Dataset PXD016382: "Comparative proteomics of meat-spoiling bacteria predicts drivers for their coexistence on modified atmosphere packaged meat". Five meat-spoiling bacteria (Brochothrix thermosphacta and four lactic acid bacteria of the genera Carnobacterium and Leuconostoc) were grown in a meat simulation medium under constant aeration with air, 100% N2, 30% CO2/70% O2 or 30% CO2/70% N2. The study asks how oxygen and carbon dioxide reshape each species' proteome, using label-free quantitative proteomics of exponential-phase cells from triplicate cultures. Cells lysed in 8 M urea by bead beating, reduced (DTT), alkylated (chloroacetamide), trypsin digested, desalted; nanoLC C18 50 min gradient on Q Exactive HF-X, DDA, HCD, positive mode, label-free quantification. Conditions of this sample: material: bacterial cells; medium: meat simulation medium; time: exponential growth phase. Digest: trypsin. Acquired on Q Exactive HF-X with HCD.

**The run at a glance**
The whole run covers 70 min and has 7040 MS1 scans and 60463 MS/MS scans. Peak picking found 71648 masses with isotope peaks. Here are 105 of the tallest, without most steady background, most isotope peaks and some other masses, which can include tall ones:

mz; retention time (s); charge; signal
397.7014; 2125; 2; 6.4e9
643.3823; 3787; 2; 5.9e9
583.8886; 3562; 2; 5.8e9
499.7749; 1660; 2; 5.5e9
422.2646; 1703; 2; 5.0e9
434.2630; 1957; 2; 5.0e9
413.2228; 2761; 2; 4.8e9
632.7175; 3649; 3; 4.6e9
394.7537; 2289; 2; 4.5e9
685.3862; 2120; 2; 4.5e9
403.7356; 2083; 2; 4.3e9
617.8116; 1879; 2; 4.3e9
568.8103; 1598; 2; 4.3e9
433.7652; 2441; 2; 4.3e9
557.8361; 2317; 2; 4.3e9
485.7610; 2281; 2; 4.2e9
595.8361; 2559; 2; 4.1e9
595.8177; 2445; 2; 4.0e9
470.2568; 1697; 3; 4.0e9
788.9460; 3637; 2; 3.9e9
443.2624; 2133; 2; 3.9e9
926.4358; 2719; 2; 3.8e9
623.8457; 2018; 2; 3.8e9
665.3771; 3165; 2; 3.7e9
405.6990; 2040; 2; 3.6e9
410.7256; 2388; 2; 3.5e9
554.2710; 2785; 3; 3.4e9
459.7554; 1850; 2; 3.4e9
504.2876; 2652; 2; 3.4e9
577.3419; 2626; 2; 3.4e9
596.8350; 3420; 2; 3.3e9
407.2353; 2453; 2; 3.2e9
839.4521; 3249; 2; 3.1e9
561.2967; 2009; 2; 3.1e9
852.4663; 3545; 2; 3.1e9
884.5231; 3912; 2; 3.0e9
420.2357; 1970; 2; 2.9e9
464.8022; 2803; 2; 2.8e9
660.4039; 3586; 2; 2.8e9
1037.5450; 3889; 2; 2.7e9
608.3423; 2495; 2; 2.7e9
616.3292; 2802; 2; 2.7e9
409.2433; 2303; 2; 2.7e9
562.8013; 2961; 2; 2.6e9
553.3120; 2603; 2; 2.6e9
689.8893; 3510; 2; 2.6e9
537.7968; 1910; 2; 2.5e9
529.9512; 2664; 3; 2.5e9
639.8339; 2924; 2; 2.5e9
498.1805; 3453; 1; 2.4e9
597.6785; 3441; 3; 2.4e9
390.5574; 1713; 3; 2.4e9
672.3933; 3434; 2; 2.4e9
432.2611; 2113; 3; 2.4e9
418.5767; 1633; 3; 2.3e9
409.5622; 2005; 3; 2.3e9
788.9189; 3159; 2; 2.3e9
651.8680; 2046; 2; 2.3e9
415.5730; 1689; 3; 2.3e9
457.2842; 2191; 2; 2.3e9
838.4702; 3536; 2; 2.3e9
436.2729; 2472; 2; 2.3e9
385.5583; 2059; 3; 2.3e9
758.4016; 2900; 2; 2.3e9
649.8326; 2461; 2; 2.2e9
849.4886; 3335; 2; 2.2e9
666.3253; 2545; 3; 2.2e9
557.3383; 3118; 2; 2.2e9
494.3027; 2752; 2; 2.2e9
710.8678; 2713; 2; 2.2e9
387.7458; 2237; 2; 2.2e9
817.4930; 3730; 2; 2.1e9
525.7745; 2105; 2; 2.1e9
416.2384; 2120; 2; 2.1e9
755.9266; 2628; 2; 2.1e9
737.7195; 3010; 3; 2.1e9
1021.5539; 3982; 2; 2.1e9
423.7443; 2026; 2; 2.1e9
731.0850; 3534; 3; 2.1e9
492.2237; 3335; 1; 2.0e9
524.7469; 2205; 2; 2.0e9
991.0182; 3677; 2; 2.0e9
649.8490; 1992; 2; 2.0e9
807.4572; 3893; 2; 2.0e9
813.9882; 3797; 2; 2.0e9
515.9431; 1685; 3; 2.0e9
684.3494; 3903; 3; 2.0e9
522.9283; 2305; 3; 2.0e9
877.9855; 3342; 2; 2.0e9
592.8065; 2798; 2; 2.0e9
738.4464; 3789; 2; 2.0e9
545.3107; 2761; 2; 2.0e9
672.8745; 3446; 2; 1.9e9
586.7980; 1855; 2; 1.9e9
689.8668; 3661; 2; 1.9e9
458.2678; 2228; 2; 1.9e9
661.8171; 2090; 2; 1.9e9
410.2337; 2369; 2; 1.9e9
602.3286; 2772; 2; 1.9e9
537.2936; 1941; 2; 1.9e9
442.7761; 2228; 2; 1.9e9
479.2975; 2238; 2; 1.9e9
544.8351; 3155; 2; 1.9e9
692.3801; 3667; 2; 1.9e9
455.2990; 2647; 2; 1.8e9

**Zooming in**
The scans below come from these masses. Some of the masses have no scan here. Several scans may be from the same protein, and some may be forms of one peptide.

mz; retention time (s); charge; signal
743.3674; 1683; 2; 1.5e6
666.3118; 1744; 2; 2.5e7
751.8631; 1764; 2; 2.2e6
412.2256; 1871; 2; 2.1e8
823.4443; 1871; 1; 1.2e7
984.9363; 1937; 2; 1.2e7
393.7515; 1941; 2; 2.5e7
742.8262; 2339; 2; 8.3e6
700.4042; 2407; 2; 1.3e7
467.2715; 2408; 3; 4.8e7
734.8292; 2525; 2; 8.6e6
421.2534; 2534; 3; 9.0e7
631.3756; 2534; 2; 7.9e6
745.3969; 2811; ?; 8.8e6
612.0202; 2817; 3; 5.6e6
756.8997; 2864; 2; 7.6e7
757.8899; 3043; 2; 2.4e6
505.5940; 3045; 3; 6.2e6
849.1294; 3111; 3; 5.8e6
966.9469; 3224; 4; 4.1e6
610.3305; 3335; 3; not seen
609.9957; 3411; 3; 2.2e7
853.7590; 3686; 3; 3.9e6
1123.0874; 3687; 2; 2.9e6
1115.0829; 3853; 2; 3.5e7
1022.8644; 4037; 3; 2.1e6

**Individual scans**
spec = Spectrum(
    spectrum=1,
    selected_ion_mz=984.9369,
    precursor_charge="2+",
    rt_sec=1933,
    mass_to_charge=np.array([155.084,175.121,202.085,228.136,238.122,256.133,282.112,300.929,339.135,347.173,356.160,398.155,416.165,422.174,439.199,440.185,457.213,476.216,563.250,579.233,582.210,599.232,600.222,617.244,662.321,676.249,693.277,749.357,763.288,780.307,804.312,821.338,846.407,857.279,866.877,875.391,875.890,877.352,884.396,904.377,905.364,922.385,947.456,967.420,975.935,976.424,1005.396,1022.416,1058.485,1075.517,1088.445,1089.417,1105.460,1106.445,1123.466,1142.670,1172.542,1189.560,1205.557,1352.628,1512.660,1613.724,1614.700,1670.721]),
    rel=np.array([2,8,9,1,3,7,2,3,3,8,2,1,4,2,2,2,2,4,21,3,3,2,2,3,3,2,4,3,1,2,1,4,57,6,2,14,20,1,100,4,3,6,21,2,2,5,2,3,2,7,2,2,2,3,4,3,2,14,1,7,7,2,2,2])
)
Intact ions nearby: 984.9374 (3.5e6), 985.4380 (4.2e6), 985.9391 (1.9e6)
Peak assignments:
  175.121 y1 +R
  347.173 y3 +GD
  476.216 y4 +E
  563.250 y5 +S
  662.321 y6 +V
  749.357 y7 +S
  846.407 y8 +P
  947.456 y9 +T
  1075.517 y10 +Q
  1189.560 y11 +N
  1352.628 y12 +Y
  1512.660 y13 +C(cam)
  1670.721 y15 +GT
  884.396 y16++ +P
  202.085 b2 +SN
  356.160 b4 +PG
  457.213 b5 +T
  617.244 b6 +C(cam)
  780.307 b7 +Y
  1022.416 b9 +NQ
  1123.466 b10 +T
  1058.485 y10-NH3
  1172.542 y11-NH3
  875.391 y16-H2O++
  875.890 y16-NH3++
  282.112 b3-NH3
  339.135 b4-NH3
  439.199 b5-H2O
  440.185 b5-NH3
  599.232 b6-H2O
  600.222 b6-NH3
  763.288 b7-NH3
  1005.396 b9-NH3
  1105.460 b10-H2O
  1106.445 b10-NH3
  975.935 precursor-H2O++
  976.424 precursor-NH3++
  155.084 PG internal
  238.122 PGT-H2O internal
  256.133 PGT internal
  416.165 PGTC(cam) internal
  579.233 PGTC(cam)Y internal
  693.277 PGTC(cam)YN internal
Shortlist:
  SNPGTC(cam)YNQTPSVSEGDR, 0.99
From: DNA-directed RNA polymerase subunit beta (rpoB, A0A1D2JV75)

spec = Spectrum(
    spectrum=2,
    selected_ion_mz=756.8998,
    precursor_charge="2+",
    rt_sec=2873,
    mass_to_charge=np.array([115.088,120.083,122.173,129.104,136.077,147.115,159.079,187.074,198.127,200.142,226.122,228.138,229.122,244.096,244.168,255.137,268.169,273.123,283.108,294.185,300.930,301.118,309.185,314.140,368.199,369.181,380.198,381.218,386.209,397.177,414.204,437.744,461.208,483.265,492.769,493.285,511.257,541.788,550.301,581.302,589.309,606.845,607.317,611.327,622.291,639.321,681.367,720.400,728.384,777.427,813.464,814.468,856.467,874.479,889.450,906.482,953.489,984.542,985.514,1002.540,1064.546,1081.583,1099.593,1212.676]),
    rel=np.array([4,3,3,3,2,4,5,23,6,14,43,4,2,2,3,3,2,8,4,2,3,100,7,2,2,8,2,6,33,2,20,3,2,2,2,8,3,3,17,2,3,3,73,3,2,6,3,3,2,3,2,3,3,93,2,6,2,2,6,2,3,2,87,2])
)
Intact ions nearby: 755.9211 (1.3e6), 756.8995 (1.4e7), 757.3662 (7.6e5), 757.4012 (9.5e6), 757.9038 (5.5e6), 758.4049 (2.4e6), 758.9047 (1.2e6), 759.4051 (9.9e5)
Peak assignments:
  147.115 y1 +K
  294.185 y2 +F
  381.218 y3 +S
  607.317 y5 +PE
  720.400 y6 +I
  777.427 y7 +G
  874.479 y8 +P
  437.744 y8++
  1002.540 y9 +Q
  1099.593 y10 +P
  550.301 y10++
  1212.676 y11 +L
  606.845 y11++
  728.384 y13++ +EN
  187.074 b2 +GE
  301.118 b3 +N
  414.204 b4 +L
  511.257 b5 +P
  639.321 b6 +Q
  906.482 b9 +PGI
  129.104 y1-H2O
  589.309 y5-H2O
  856.467 y8-H2O
  492.769 y9-H2O++
  1081.583 y10-H2O
  541.788 y10-NH3++
  283.108 b3-H2O
  397.177 b4-NH3
  622.291 b6-NH3
  889.450 b9-NH3
  985.514 b10-H2O
  159.079 a2
  273.123 a3
  386.209 a4
  483.265 a5
  611.327 a6
  198.127 PQ-CO internal
  200.142 NL-CO internal
  226.122 PQ internal
  228.138 NL internal
  244.096 EN internal
  268.169 PGI internal
  314.140 PES internal
  380.198 PQPG internal
  461.208 PESF internal
  493.285 PQPGI internal
  581.302 PGIPES internal
  120.083 immonium F
Shortlist:
  GENLPQPGIPESFK, 0.99
From: DNA-directed RNA polymerase subunit beta (rpoB, A0A1D2JV75)

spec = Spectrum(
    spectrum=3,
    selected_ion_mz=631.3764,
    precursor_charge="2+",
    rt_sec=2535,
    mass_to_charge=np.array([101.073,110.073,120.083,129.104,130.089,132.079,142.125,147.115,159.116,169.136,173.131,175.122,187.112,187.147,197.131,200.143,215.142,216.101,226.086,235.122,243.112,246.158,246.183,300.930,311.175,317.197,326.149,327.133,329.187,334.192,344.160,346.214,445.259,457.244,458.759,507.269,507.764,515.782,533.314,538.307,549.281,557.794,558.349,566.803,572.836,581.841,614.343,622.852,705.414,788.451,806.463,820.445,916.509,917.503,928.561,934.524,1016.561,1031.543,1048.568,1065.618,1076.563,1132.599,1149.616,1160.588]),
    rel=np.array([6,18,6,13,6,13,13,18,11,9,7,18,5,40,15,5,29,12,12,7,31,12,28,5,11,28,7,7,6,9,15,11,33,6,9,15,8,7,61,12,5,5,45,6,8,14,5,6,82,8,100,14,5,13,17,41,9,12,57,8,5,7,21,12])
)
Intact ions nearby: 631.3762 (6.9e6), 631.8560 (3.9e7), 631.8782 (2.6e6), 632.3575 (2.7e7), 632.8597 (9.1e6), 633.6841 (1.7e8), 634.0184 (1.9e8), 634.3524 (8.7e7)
Peak assignments:
  147.115 y1 +K
  246.183 y2 +V
  928.561 y10
  1065.618 y11 +H
  533.314 y11++
  581.841 y12++ +P
  197.131 b2 +VP
  334.192 b3 +H
  788.451 b9
  1016.561 b11 +LD
  129.104 y1-H2O
  130.089 y1-NH3
  572.836 y12-H2O++
  169.136 a2
  110.073 immonium H
Shortlist:
  VPHGGGGIILDVK, 0.99
From: DNA-directed RNA polymerase subunit beta (rpoB, A0A1D2JV75)
Probably co-isolated: ITNQTFLQAAR, charge 2, m/z 631.86; its peaks: y1 175.122, b2 215.142, y2 246.158, y3 317.197, b3 329.187, y4 445.259, b4 457.244, y6 705.414, y7 806.463, y8 934.524, y9 1048.568, y10 1149.616

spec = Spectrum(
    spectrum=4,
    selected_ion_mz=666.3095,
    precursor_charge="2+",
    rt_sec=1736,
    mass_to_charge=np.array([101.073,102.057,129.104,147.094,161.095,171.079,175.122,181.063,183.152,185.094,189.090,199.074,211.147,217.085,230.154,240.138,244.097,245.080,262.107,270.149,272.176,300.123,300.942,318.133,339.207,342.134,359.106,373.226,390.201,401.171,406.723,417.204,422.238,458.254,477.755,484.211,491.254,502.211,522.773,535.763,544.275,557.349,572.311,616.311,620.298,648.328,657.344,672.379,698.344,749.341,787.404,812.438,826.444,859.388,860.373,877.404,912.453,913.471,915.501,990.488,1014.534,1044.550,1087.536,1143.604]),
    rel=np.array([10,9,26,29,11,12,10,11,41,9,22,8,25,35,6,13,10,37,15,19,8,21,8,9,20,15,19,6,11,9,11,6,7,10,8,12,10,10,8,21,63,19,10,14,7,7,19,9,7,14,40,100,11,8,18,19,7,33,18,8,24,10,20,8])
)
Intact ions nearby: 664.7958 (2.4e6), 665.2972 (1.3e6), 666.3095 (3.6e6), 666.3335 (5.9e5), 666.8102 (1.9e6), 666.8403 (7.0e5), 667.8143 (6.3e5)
Peak assignments:
  262.107 y2 +QD
  390.201 y3 +K
  491.254 y4 +T
  620.298 y5 +E
  749.341 y6 +E
  877.404 y7 +Q
  990.488 y8 +I
  1087.536 y9 +P
  544.275 y9++
  245.080 b2 +DE
  342.134 b3 +P
  535.763 b9++
  244.097 y2-H2O
  859.388 y7-H2O
  860.373 y7-NH3
  217.085 a2
  339.207 PIQ internal
  698.344 PIQEET internal
  101.073 immonium Q
  102.057 immonium E
Shortlist:
  DEPIQEETKQD, 0.99
From: DNA-directed RNA polymerase subunit beta (rpoB, A0A1D2JV75)
Probably co-isolated: TSETTPVNETPR, charge 2, m/z 666.34; its peaks: y1 175.122, b2 189.090, y2 272.176, b3 318.133, y3 373.226, y5 616.311, y7 812.438, y9 1014.534

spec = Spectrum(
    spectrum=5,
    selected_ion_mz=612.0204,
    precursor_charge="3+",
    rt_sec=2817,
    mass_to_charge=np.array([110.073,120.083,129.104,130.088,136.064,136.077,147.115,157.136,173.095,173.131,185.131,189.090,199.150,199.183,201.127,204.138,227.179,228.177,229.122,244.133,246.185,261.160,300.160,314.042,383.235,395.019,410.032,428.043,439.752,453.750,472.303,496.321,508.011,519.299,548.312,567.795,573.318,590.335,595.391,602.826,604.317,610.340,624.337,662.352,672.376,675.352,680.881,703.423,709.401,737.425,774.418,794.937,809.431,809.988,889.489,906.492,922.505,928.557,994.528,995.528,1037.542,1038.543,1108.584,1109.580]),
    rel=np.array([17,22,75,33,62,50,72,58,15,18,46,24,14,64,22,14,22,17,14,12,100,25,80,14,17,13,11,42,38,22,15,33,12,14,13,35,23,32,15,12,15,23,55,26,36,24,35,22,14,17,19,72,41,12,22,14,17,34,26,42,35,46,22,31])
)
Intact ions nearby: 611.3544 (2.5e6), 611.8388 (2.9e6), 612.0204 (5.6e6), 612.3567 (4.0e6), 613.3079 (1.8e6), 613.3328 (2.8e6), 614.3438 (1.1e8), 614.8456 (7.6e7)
Compared with scan 3, the neutral mass is about 572.30 Da heavier. The peaks in common include scan 3's y1, y2 and y10. Shifted by that mass: scan 3's b3 to 906.492 (b8 here).
Peak assignments:
  147.115 y1 +K
  246.185 y2 +V
  928.557 y10
  672.376 b6
  906.492 b8 +PH
  453.750 b8++
  567.795 b12++
  624.337 b13++ +I
  680.881 b14++ +I
  737.425 b15++ +L
  794.937 b16++ +D
  129.104 y1-H2O
  130.088 y1-NH3
  189.090 a2
  110.073 immonium H
Shortlist:
  DTSLRVPHGGGGIILDVK, 0.90
From: DNA-directed RNA polymerase subunit beta (rpoB, A0A1D2JV75)
Probably co-isolated: IADLFNTSVNK, charge 2, m/z 611.33; its peaks: b2 185.131, y2 261.160, b3 300.160, y5 548.312, y6 662.352, y7 809.431, y9 1037.542, y10 1108.584

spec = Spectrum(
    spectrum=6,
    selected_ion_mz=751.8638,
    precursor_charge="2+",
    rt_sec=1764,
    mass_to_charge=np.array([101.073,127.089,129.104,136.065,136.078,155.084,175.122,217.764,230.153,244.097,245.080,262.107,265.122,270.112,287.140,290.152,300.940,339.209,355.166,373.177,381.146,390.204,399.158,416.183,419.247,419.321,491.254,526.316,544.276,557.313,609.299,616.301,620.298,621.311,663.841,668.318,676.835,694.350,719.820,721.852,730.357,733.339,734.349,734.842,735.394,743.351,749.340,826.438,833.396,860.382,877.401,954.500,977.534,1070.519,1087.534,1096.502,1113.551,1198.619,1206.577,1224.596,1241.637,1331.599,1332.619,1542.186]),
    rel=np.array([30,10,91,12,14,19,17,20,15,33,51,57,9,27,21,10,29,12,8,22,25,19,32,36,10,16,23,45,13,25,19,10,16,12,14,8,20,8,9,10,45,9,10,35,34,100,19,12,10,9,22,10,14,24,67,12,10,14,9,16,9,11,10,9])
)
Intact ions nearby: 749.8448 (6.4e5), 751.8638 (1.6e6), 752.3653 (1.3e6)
Against scan 4, this peptide measures about 171.11 Da heavier. Recurring here: that scan's y2, y3, y4, y5, y6, y7, y9 and y9++. Shifted by that mass, divided by the ion's charge: that scan's b2 to 416.183 (b3 here), b9++ to 621.311 (b10++ here).
Peak assignments:
  262.107 y2 +QD
  390.204 y3 +K
  491.254 y4 +T
  620.298 y5 +E
  749.340 y6 +E
  877.401 y7 +Q
  1087.534 y9 +PI
  544.276 y9++
  1331.599 y11 +DE
  287.140 b2 +(carb)-KD
  416.183 b3 +E
  621.311 b10++
  244.097 y2-H2O
  245.080 y2-NH3
  373.177 y3-NH3
  860.382 y7-NH3
  1070.519 y9-NH3
  270.112 b2-NH3
  399.158 b3-NH3
  609.299 b5-NH3
  1096.502 b9-NH3
  1224.596 b10-NH3
  676.835 b11-NH3++
  743.351 precursor-NH3++
  230.153 TK internal
  339.209 PIQ internal
  101.073 immonium Q
Shortlist:
  (carb)-KDEPIQEETKQD, 0.85
From: DNA-directed RNA polymerase subunit beta (rpoB, A0A1D2JV75)

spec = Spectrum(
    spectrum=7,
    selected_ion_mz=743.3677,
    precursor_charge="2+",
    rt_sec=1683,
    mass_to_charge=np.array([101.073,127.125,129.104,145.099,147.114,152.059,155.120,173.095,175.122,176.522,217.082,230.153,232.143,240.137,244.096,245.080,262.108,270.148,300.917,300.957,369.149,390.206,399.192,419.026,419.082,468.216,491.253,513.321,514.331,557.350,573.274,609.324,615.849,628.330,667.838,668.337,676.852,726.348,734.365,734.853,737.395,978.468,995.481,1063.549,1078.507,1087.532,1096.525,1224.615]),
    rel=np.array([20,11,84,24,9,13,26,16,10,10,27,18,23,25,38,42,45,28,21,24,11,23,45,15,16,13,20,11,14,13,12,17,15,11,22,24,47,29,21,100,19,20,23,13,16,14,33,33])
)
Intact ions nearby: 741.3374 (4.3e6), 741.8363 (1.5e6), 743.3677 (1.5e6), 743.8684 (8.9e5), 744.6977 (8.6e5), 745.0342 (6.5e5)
Peak assignments:
  262.108 y2 +QD
  390.206 y3 +K
  491.253 y4 +T
  1087.532 y9
  155.120 b1 +(+26)-K
  270.148 b2 +D
  399.192 b3 +E
  609.324 b5 +PI
  737.395 b6 +Q
  995.481 b8 +EE
  1096.525 b9 +T
  1224.615 b10 +K
  676.852 b11++ +Q
  244.096 y2-H2O
  245.080 y2-NH3
  978.468 b8-NH3
  1078.507 b9-H2O
  667.838 b11-H2O++
  668.337 b11-NH3++
  127.125 a1
  734.365 precursor-H2O++
  734.853 precursor-NH3++
  230.153 TK internal
  101.073 immonium Q
Shortlist:
  (+26)-KDEPIQEETKQD, 0.45
From: DNA-directed RNA polymerase subunit beta (rpoB, A0A1D2JV75), if the peptide is right

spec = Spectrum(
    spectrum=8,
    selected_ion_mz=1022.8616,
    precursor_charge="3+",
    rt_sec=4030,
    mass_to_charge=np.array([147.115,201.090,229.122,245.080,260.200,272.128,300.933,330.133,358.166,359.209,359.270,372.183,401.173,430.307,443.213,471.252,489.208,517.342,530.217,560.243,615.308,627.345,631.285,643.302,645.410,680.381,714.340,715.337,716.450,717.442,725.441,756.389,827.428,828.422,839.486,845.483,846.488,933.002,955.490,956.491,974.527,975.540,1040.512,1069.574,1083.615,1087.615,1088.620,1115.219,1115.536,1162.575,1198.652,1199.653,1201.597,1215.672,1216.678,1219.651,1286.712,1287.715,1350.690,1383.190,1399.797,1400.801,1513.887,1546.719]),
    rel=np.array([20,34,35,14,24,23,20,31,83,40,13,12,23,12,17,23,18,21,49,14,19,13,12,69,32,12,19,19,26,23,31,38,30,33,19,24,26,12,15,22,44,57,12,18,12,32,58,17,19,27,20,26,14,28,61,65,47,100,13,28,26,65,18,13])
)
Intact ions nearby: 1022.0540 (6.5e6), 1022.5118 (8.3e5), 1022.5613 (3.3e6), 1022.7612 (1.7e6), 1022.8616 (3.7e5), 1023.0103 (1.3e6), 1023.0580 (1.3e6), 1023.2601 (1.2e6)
Peak assignments:
  359.209 y3 +PSR
  725.441 y7
  839.486 y8 +N
  1083.615 y10 +ML
  1201.597 b10
Shortlist:
  ILPEEDMPYLPDGTPVDVMLNPLGVPSR with an M+2 precursor, 0.60
From: DNA-directed RNA polymerase subunit beta (rpoB, A0A1D2JV75), if the peptide is right

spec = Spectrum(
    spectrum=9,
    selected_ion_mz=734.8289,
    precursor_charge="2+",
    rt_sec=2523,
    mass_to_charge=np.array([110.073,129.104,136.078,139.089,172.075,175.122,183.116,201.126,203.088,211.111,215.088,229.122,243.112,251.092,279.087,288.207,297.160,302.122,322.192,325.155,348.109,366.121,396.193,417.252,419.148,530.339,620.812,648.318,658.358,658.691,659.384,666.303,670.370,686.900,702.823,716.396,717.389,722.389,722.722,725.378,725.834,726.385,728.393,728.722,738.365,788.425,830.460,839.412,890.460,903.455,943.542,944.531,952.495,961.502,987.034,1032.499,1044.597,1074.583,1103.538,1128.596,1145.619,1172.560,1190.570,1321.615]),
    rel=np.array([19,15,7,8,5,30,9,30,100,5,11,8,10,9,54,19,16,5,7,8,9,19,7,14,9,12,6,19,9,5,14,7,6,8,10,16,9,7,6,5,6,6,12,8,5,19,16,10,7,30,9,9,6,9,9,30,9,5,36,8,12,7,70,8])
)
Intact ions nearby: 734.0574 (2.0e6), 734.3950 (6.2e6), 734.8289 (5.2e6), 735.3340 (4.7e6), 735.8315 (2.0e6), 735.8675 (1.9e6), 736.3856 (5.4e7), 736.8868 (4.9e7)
Peak assignments:
  175.122 y1 +R
  288.207 y2 +L
  417.252 y3 +E
  530.339 y4 +I
  659.384 y5 +E
  788.425 y6 +E
  903.455 y7 +D
  1032.499 y8 +E
  1103.538 y9 +A
  1190.570 y10 +S
  1321.615 y11 +M
  279.087 b2 +M(ox)M
  366.121 b3 +S
  1172.560 y10-H2O
  215.088 b2-CH4SO
  302.122 b3-CH4SO
  348.109 b3-H2O
  419.148 b4-H2O
  251.092 a2
Shortlist:
  M(ox)MSAEDEEIELR, 0.85
  MM(ox)SAEDEEIELR, 0.10
From: DNA-directed RNA polymerase subunit beta (rpoB, A0A1D2JV75)

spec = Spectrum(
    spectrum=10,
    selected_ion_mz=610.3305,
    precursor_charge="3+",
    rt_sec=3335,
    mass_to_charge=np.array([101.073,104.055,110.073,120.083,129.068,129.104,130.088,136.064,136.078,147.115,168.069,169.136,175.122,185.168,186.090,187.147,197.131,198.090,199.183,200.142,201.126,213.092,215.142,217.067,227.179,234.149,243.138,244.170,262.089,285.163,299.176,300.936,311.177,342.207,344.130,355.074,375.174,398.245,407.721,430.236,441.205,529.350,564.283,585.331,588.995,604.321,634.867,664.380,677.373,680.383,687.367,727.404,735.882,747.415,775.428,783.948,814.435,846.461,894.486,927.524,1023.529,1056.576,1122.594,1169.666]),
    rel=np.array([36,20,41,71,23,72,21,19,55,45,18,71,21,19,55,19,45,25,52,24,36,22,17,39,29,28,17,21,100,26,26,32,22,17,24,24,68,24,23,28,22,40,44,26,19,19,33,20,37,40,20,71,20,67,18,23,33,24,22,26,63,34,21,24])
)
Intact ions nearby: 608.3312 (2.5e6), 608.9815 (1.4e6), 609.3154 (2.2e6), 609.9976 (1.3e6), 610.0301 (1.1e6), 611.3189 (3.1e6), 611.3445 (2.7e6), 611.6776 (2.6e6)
Peak assignments:
  147.115 y1 +K
  234.149 y2 +S
  564.283 y6
  677.373 y7 +L
  814.435 y8 +H
  407.721 y8++
  927.524 y9 +L
  1056.576 y10 +E
  585.331 y11++ +L
  634.867 y12++ +V
  727.404 y14++ +GQ
  783.948 y15++ +I
  262.089 b2 +M(ox)N
  375.174 b3 +I
  129.104 y1-H2O
  130.088 y1-NH3
  775.428 y15-NH3++
  198.090 b2-CH4SO
  311.177 b3-CH4SO
  604.321 precursor-NH3+++
  299.176 IGQ internal
  342.207 VLE internal
  398.245 IGQV internal
  101.073 immonium Q
  104.055 immonium M
  110.073 immonium H
Shortlist:
  M(ox)NIGQVLELHLGMAASK with an M+1 precursor, 0.99
From: DNA-directed RNA polymerase subunit beta (rpoB, A0A1D2JV75)

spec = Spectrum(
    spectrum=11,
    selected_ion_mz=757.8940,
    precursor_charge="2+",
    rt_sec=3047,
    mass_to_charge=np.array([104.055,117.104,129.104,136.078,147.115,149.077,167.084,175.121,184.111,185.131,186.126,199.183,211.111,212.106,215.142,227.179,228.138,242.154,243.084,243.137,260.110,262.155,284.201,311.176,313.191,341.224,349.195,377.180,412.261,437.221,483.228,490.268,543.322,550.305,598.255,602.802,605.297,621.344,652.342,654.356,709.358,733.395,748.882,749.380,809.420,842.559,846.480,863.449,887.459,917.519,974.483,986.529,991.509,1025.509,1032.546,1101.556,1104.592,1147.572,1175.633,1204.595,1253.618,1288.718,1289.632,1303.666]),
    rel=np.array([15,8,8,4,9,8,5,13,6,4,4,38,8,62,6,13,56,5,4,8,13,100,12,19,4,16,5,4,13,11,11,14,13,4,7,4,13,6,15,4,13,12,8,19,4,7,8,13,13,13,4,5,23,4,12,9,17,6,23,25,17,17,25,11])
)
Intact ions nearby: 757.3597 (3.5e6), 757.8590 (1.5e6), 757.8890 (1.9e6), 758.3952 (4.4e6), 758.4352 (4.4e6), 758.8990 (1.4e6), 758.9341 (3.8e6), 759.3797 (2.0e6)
Peak assignments:
  175.121 y1 +R
  262.155 y2 +S
  377.180 y3 +D
  490.268 y4 +L
  605.297 y5 +D
  733.395 y6 +K
  846.480 y7 +L
  917.519 y8 +A
  1032.546 y9 +D
  1147.572 y10 +D
  1204.595 y11 +G
  602.802 y11++
  1303.666 y12 +V
  652.342 y12++
  709.358 y13++ +N
  212.106 b2 +PN
  311.176 b3 +V
  483.228 b5 +GD
  598.255 b6 +D
  1025.509 b10
  1253.618 b12 +LD
  184.111 a2
  748.882 precursor-H2O++
  749.380 precursor-NH3++
  185.131 AL internal
Shortlist:
  PNVGDDALKDLDSR, 0.90
From: DNA-directed RNA polymerase subunit beta (rpoB, A0A1D2JV75)

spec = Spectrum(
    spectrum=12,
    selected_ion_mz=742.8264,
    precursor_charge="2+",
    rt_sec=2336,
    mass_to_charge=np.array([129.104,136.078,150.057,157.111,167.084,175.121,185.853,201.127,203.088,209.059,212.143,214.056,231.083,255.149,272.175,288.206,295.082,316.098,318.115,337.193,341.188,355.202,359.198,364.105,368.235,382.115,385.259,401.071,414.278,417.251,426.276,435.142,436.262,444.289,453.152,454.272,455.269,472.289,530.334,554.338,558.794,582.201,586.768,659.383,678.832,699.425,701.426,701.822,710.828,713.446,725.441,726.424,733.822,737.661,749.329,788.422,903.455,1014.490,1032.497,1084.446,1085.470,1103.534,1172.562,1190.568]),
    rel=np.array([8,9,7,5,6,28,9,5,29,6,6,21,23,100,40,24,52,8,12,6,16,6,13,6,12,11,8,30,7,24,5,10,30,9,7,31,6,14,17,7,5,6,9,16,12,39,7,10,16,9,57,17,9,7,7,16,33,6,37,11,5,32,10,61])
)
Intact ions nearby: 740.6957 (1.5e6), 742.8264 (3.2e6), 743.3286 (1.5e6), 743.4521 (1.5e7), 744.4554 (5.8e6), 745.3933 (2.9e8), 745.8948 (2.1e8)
Relative to scan 9, the neutral mass is about 16.00 Da heavier. The peaks in common include scan 9's y3, y4, y5, y6, y7, y8, y9 and y10. Moved by the same mass: that scan's b2 to 295.082, b3 to 382.115.
Peak assignments:
  175.121 y1 +R
  288.206 y2 +L
  417.251 y3 +E
  530.334 y4 +I
  659.383 y5 +E
  788.422 y6 +E
  903.455 y7 +D
  1032.497 y8 +E
  1103.534 y9 +A
  1190.568 y10 +S
  295.082 b2 +M(ox)M(ox)
  382.115 b3 +S
  453.152 b4 +A
  582.201 b5 +E
  157.111 y1-H2O
  1014.490 y8-H2O
  1172.562 y10-H2O
  231.083 b2-CH4SO
  318.115 b3-CH4SO
  364.105 b3-H2O
  435.142 b4-H2O
  710.828 precursor-CH4SO++
  733.822 precursor-H2O++
Shortlist:
  M(ox)M(ox)SAEDEEIELR, 0.99
From: DNA-directed RNA polymerase subunit beta (rpoB, A0A1D2JV75)

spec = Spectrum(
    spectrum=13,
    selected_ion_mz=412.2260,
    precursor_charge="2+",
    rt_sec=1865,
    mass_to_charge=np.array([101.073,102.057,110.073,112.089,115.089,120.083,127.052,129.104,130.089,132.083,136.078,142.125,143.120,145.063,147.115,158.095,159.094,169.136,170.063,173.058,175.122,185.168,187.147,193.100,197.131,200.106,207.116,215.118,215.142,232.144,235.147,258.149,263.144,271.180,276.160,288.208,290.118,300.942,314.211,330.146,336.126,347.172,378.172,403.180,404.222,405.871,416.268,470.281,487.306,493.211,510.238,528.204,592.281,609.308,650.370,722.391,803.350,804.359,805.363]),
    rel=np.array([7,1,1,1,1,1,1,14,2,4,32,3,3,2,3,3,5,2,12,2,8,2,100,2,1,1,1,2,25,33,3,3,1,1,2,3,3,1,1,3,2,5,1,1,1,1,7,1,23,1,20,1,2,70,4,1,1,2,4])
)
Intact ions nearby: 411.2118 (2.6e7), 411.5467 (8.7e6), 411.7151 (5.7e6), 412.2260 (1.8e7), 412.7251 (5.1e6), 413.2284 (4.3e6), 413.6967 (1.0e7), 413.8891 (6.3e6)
Peak assignments:
  175.122 y1 +R
  232.144 y2 +G
  347.172 y3 +D
  510.238 y4 +Y
  609.308 y5 +V
  722.391 y6 +I
  215.142 b2 +TI
  314.211 b3 +V
  158.095 y1-NH3
  215.118 y2-NH3
  330.146 y3-NH3
  493.211 y4-NH3
  592.281 y5-NH3
  197.131 b2-H2O
  187.147 a2
  235.147 VY-CO internal
  263.144 VY internal
  378.172 VYD internal
  112.089 immonium R-NH3
  136.078 immonium Y
Shortlist:
  TIVYDGR, 0.99
From: DNA-directed RNA polymerase subunit beta (rpoB, A0A1D2JV75)
Probably co-isolated: DGYAQIR, charge 2, m/z 411.72; its peaks: b2 173.058, y2 288.208, b3 336.126, y3 416.268, y4 487.306, y5 650.370

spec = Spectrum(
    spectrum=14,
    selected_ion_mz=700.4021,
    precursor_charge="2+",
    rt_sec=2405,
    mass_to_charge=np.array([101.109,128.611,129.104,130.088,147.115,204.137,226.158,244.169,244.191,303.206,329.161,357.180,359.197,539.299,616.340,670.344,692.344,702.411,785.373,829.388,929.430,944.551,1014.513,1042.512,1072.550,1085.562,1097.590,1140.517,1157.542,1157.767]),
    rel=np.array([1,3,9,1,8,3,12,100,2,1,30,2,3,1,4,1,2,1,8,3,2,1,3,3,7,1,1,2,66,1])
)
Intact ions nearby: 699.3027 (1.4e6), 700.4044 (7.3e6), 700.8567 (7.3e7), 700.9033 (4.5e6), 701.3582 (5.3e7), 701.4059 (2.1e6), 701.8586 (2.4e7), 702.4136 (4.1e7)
Peak assignments:
  147.115 y1 +K
  204.137 y2 +G
  303.206 y3 +V
  944.551 y9
  357.180 b4
  1097.590 b11
  130.088 y1-NH3
  129.104 a2
  101.109 immonium K
Shortlist:
  VGAEVKDGDLLVGK, 0.90
From: DNA-directed RNA polymerase subunit beta (rpoB, A0A1D2JV75)

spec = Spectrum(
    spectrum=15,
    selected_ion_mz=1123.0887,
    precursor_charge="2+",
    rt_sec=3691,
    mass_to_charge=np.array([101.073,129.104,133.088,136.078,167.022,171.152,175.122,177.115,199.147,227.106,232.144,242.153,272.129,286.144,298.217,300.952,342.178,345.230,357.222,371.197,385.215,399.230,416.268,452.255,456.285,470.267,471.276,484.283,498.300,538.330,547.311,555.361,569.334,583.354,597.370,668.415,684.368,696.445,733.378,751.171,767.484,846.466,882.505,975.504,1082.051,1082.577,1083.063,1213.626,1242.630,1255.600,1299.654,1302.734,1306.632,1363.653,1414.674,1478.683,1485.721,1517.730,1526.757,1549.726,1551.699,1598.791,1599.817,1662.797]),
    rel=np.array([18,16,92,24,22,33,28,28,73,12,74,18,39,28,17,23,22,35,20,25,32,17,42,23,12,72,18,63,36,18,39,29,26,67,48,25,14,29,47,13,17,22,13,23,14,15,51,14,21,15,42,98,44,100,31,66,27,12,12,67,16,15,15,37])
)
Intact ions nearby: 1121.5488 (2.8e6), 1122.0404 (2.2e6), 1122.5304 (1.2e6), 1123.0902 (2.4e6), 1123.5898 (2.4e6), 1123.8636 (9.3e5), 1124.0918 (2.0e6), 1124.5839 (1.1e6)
Peak assignments:
  175.122 y1 +R
  232.144 y2 +G
  345.230 y3 +L
  416.268 y4 +A
  547.311 y5 +M
  733.378 y7 +GE
  846.466 y8 +L
  975.504 y9 +E
  1306.632 y12 +PSM(ox)
  1363.653 y13 +G
  1478.683 y14 +D
  1549.726 y15 +A
  1662.797 y16 +L
  199.147 b2 +VV
  298.217 b3 +V
  470.267 b5 +GD
  583.354 b6 +I
  696.445 b7 +L
  767.484 b8 +A
  882.505 b9 +D
  1242.630 y12-CH4SO
  1299.654 y13-CH4SO
  1485.721 y15-CH4SO
  452.255 b5-H2O
  171.152 a2
  555.361 a6
  242.153 ALG internal
  272.129 VGD internal
  286.144 GDI internal
  371.197 VVGD internal
  385.215 VGDI internal
  399.230 GDIL internal
Shortlist:
  VVVGDILADGPSM(ox)ELGEMALGR, 0.90
From: DNA-directed RNA polymerase subunit beta (rpoB, A0A1D2JV75)

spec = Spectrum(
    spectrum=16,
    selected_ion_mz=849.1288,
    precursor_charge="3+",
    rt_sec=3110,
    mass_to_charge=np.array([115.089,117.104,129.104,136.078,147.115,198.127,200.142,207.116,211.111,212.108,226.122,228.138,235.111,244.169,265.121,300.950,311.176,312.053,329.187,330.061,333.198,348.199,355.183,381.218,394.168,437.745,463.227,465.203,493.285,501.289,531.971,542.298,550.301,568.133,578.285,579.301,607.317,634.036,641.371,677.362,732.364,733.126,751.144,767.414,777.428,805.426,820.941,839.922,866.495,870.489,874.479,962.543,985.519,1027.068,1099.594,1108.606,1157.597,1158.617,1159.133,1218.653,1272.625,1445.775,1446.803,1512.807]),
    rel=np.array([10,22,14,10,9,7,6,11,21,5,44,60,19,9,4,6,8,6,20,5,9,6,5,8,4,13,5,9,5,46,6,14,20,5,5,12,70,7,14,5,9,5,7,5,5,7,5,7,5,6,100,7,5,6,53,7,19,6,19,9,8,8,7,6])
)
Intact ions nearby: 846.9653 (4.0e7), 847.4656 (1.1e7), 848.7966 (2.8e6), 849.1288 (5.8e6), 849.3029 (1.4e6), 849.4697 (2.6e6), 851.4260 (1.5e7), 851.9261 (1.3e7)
Peak assignments:
  147.115 y1 +K
  381.218 y3 +SF
  607.317 y5 +PE
  777.428 y7 +GI
  874.479 y8 +P
  437.745 y8++
  1099.594 y10 +PQ
  550.301 y10++
  820.941 y15++
  870.489 y16++ +V
  962.543 y18++ +AI
  1027.068 y19++ +E
  1108.606 y20++ +Y
  1159.133 y21++ +T
  228.138 b2 +VQ
  329.187 b3 +T
  805.426 b7
  1218.653 b11
  1445.775 b13 +NL
  129.104 y1-H2O
  985.519 y9-NH3
  211.111 b2-NH3
  311.176 b3-H2O
  200.142 a2
  198.127 PQ-CO internal
  207.116 SF-CO internal
  226.122 PQ internal
  235.111 SF internal
  265.121 TY internal
  394.168 TYE internal
  465.203 TYEA internal
  493.285 PQPGI internal
  136.078 immonium Y
Shortlist:
  VQTYEAIVKGENLPQPGIPESFK with an M+1 precursor, 0.99
From: DNA-directed RNA polymerase subunit beta (rpoB, A0A1D2JV75)

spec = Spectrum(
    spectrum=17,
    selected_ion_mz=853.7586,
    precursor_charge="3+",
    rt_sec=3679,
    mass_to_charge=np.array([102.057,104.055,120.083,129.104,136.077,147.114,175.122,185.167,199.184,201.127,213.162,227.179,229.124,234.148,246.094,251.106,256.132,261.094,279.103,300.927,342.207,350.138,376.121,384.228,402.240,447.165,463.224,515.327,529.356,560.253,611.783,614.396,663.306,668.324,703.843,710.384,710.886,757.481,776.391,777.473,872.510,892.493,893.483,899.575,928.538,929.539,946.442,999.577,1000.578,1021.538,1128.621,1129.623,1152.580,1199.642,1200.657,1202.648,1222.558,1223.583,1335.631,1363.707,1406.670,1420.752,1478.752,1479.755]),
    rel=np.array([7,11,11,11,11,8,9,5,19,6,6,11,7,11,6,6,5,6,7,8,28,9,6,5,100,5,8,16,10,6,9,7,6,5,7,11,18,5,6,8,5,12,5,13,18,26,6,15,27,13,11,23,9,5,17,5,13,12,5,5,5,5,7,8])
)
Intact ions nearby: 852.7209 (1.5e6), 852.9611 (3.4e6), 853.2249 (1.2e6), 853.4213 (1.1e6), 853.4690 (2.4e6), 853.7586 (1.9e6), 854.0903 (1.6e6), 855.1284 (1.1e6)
Peak assignments:
  147.114 y1 +K
  234.148 y2 +S
  402.240 y4 +PA
  515.327 y5 +I
  614.396 y6 +V
  892.493 y8 +DY
  1021.538 y9 +E
  1152.580 y10 +M
  246.094 b2 +MN
  447.165 b4 +NS
  560.253 b5 +L
  946.442 b8 +KEE
  1222.558 b10 +FE
  611.783 b10++
  1335.631 b11 +L
  668.324 b11++
  1406.670 b12 +A
  703.843 b12++
  129.104 y1-H2O
  384.228 y4-H2O
  185.167 VI-CO internal
  201.127 SL internal
  213.162 VI internal
  251.106 DY-CO internal
  256.132 PAS internal
  261.094 ME internal
  279.103 DY internal
  376.121 MED internal
  102.057 immonium E
  104.055 immonium M
  120.083 immonium F
  136.077 immonium Y
Shortlist:
  MNNSLKEEFELAMEDYVIPASK with an M+1 precursor, 0.99
From: CBS domain-containing protein (ykuL, A0A1D2M086)

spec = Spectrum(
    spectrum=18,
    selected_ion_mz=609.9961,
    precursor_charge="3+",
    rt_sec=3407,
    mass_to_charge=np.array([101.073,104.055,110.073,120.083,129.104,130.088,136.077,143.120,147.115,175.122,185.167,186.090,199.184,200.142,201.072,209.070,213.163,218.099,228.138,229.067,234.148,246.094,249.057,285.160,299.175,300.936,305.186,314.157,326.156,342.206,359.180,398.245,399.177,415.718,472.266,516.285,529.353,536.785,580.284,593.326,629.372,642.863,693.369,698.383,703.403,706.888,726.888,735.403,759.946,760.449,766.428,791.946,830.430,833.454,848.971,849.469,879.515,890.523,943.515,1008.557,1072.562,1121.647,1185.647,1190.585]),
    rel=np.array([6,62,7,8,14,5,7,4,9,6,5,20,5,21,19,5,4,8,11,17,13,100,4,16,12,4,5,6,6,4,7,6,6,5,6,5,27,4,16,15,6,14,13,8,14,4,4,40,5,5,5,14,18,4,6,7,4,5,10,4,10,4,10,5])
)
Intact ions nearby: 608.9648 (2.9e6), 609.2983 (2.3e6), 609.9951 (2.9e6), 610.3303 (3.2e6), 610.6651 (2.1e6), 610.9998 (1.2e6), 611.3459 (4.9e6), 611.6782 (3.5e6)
Peak assignments:
  147.115 y1 +K
  234.148 y2 +S
  305.186 y3 +A
  580.284 y6 +GM(ox)A
  693.369 y7 +L
  830.430 y8 +H
  415.718 y8++
  943.515 y9 +L
  472.266 y9++
  1072.562 y10 +E
  536.785 y10++
  1185.647 y11 +L
  593.326 y11++
  642.863 y12++ +V
  706.888 y13++ +Q
  735.403 y14++ +G
  791.946 y15++ +I
  848.971 y16++ +N
  246.094 b2 +MN
  359.180 b3 +I
  129.104 y1-H2O
  130.088 y1-NH3
  516.285 y6-CH4SO
  629.372 y7-CH4SO
  766.428 y8-CH4SO
  879.515 y9-CH4SO
  1008.557 y10-CH4SO
  1121.647 y11-CH4SO
  698.383 y13-NH3++
  703.403 y14-CH4SO++
  726.888 y14-NH3++
  759.946 y15-CH4SO++
  229.067 b2-NH3
  399.177 b4-NH3
  218.099 a2
  185.167 VL-CO internal
  186.090 GQ internal
  200.142 NI-CO internal
  213.163 VL internal
  228.138 NI internal
  285.160 NIG internal
  299.175 IGQ internal
  342.206 VLE internal
  398.245 IGQV internal
  101.073 immonium Q
  104.055 immonium M
  110.073 immonium H
  760.449 y15-CH4SO++ M+1
  849.469 y16++ M+1
Shortlist:
  MNIGQVLELHLGM(ox)AASK, 0.99
From: DNA-directed RNA polymerase subunit beta (rpoB, A0A1D2JV75)

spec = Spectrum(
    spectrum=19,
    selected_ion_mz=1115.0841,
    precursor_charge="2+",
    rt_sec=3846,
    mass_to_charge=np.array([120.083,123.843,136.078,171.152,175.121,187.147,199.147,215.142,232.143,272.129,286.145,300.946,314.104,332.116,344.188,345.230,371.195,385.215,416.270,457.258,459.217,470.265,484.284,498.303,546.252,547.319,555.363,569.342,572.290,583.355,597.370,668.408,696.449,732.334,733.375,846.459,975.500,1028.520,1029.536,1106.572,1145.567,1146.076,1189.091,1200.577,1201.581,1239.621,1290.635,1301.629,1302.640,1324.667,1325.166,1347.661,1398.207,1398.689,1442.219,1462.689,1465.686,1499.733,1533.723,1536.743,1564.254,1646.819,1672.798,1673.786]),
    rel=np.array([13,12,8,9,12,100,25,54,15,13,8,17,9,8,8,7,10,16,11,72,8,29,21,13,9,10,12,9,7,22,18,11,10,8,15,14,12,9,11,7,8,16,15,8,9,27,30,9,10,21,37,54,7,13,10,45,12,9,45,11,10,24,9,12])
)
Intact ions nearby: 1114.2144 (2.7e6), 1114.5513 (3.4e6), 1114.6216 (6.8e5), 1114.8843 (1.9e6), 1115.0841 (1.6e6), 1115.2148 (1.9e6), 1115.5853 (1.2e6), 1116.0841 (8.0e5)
Against scan 15, this peptide measures about 16.01 Da lighter. The peaks in common include that scan's y1, y2, y3, y4, y5, y7, y8 and y9. Shifted by that mass: scan 15's y12 to 1290.635, y13 to 1347.661, y14 to 1462.689, y15 to 1533.723, y16 to 1646.819.
Peak assignments:
  175.121 y1 +R
  232.143 y2 +G
  345.230 y3 +L
  416.270 y4 +A
  547.319 y5 +M
  733.375 y7 +GE
  846.459 y8 +L
  975.500 y9 +E
  1290.635 y12 +PSM
  1347.661 y13 +G
  1462.689 y14 +D
  1533.723 y15 +A
  1646.819 y16 +L
  199.147 b2 +VV
  470.265 b5 +VGD
  583.355 b6 +I
  696.449 b7 +L
  171.152 a2
  1106.572 precursor-NH3++
  272.129 VGD internal
  286.145 GDI internal
  371.195 VVGD internal
  385.215 VGDI internal
Shortlist:
  VVVGDILADGPSMELGEMALGR, 0.99
From: DNA-directed RNA polymerase subunit beta (rpoB, A0A1D2JV75)
Probably co-isolated: TLEDSFGITSGLMTTIHAYTGDQNTLDAPNR, charge 3, m/z 1113.88; its peaks: b2 215.142, b3 344.188, y4 457.258, b4 459.217, y5 572.290, y9 1028.520, y11 1200.577, y12 1301.629, y15 1672.798

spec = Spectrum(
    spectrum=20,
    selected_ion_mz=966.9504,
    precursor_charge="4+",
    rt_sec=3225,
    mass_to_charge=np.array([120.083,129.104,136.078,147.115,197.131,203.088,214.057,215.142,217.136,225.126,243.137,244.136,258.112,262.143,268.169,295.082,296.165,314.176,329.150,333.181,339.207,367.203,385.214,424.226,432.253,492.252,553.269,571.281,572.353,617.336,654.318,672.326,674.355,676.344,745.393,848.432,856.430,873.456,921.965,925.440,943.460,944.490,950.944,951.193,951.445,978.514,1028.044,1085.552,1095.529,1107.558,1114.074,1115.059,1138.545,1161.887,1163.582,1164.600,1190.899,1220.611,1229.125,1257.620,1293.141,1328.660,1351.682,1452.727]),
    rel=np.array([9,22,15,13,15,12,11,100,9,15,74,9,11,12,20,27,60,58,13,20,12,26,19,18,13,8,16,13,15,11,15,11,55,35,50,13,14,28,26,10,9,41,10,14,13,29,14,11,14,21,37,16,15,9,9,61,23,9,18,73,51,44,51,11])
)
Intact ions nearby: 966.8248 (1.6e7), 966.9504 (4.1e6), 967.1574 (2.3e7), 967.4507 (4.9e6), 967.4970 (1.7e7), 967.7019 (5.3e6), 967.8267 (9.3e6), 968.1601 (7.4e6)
Peak assignments:
  147.115 y1 +K
  1161.887 y30+++
  1190.899 y31+++ +S
  295.082 b2 +M(ox)M(ox)
  120.083 immonium F
  136.078 immonium Y
Shortlist:
  M(ox)M(ox)SAEDEEIELRELDDEDYVKDDEFLTPSAAVK, 0.60
From: DNA-directed RNA polymerase subunit beta (rpoB, A0A1D2JV75), if the peptide is right

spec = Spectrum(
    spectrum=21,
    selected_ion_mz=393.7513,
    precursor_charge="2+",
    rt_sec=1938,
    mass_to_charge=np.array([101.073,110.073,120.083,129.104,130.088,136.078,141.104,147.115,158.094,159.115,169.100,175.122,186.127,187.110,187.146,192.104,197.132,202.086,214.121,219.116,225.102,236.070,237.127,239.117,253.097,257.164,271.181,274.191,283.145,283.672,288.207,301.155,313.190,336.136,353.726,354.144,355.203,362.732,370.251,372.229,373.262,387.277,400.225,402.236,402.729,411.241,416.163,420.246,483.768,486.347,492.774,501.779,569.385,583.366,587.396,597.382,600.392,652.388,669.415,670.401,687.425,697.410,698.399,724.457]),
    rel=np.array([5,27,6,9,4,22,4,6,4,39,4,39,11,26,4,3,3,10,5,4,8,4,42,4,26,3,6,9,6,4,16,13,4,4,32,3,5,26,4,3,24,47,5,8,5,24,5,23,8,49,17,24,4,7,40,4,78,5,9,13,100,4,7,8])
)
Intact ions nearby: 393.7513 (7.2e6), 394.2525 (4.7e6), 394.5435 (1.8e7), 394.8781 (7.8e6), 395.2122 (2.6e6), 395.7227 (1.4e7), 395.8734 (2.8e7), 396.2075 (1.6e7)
Peak assignments:
  175.122 y1 +R
  288.207 y2 +I
  387.277 y3 +V
  486.347 y4 +V
  600.392 y5 +N
  687.425 y6 +S
  187.110 b2 +VS
  301.155 b3 +N
  400.225 b4 +V
  158.094 y1-NH3
  271.181 y2-NH3
  370.251 y3-NH3
  583.366 y5-NH3
  669.415 y6-H2O
  670.401 y6-NH3
  169.100 b2-H2O
  283.145 b3-H2O
  159.115 a2
  372.229 a4
  186.127 NV-CO internal
  202.086 SN internal
  214.121 NV internal
  313.190 NVV internal
Shortlist:
  VSNVVIR, 0.99
From: CBS domain-containing protein (ykuL, A0A1D2M086)

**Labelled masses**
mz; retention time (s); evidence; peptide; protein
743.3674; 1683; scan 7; (+26)-KDEPIQEETKQD (only a guess); rpoB, if the peptide is right
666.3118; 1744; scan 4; DEPIQEETKQD; rpoB
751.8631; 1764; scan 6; (carb)-KDEPIQEETKQD; rpoB
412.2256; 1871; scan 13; TIVYDGR; rpoB
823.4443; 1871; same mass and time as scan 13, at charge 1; TIVYDGR; rpoB
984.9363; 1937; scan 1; SNPGTC(cam)YNQTPSVSEGDR; rpoB
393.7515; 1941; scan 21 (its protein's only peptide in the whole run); VSNVVIR; ykuL (rests on one peptide)
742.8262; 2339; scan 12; M(ox)M(ox)SAEDEEIELR; rpoB
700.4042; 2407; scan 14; VGAEVKDGDLLVGK; rpoB
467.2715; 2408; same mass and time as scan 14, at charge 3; VGAEVKDGDLLVGK; rpoB
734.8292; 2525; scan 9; M(ox)MSAEDEEIELR (site uncertain); rpoB
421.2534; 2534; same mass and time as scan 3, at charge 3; VPHGGGGIILDVK; rpoB
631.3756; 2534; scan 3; VPHGGGGIILDVK; rpoB
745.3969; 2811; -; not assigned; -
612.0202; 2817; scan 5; DTSLRVPHGGGGIILDVK; rpoB
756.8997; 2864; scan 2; GENLPQPGIPESFK; rpoB
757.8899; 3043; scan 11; PNVGDDALKDLDSR; rpoB
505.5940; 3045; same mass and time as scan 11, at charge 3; PNVGDDALKDLDSR; rpoB
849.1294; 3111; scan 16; VQTYEAIVKGENLPQPGIPESFK with an M+1 precursor; rpoB
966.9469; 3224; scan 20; M(ox)M(ox)SAEDEEIELRELDDEDYVKDDEFLTPSAAVK (uncertain); rpoB, if the peptide is right
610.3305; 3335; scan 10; M(ox)NIGQVLELHLGMAASK with an M+1 precursor; rpoB
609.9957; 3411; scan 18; MNIGQVLELHLGM(ox)AASK; rpoB
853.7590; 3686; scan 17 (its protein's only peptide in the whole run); MNNSLKEEFELAMEDYVIPASK with an M+1 precursor; ykuL (rests on one peptide)
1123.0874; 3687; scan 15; VVVGDILADGPSM(ox)ELGEMALGR; rpoB
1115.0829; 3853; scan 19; VVVGDILADGPSMELGEMALGR; rpoB
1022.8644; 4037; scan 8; ILPEEDMPYLPDGTPVDVMLNPLGVPSR with an M+2 precursor (uncertain); rpoB, if the peptide is right

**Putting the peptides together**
- Scans 1, 2, 3, 4, 5, 6, 9, 10, 11, 12, 13, 14, 15, 16, 18 and 19: 13 peptides of DNA-directed RNA polymerase subunit beta (rpoB, A0A1D2JV75). These scans cover residues 716-755, 812-825, 830-843, 872-889, 964-980, 1013-1019, 1105-1127, 1142-1153 and 1175-1186 of its 1186 residues. Scans 7, 8 and 20 may belong here too.
- Scans 17 and 21: 2 peptides of CBS domain-containing protein (ykuL, A0A1D2M086). These scans cover residues 1-22 and 85-91 of its 147 residues.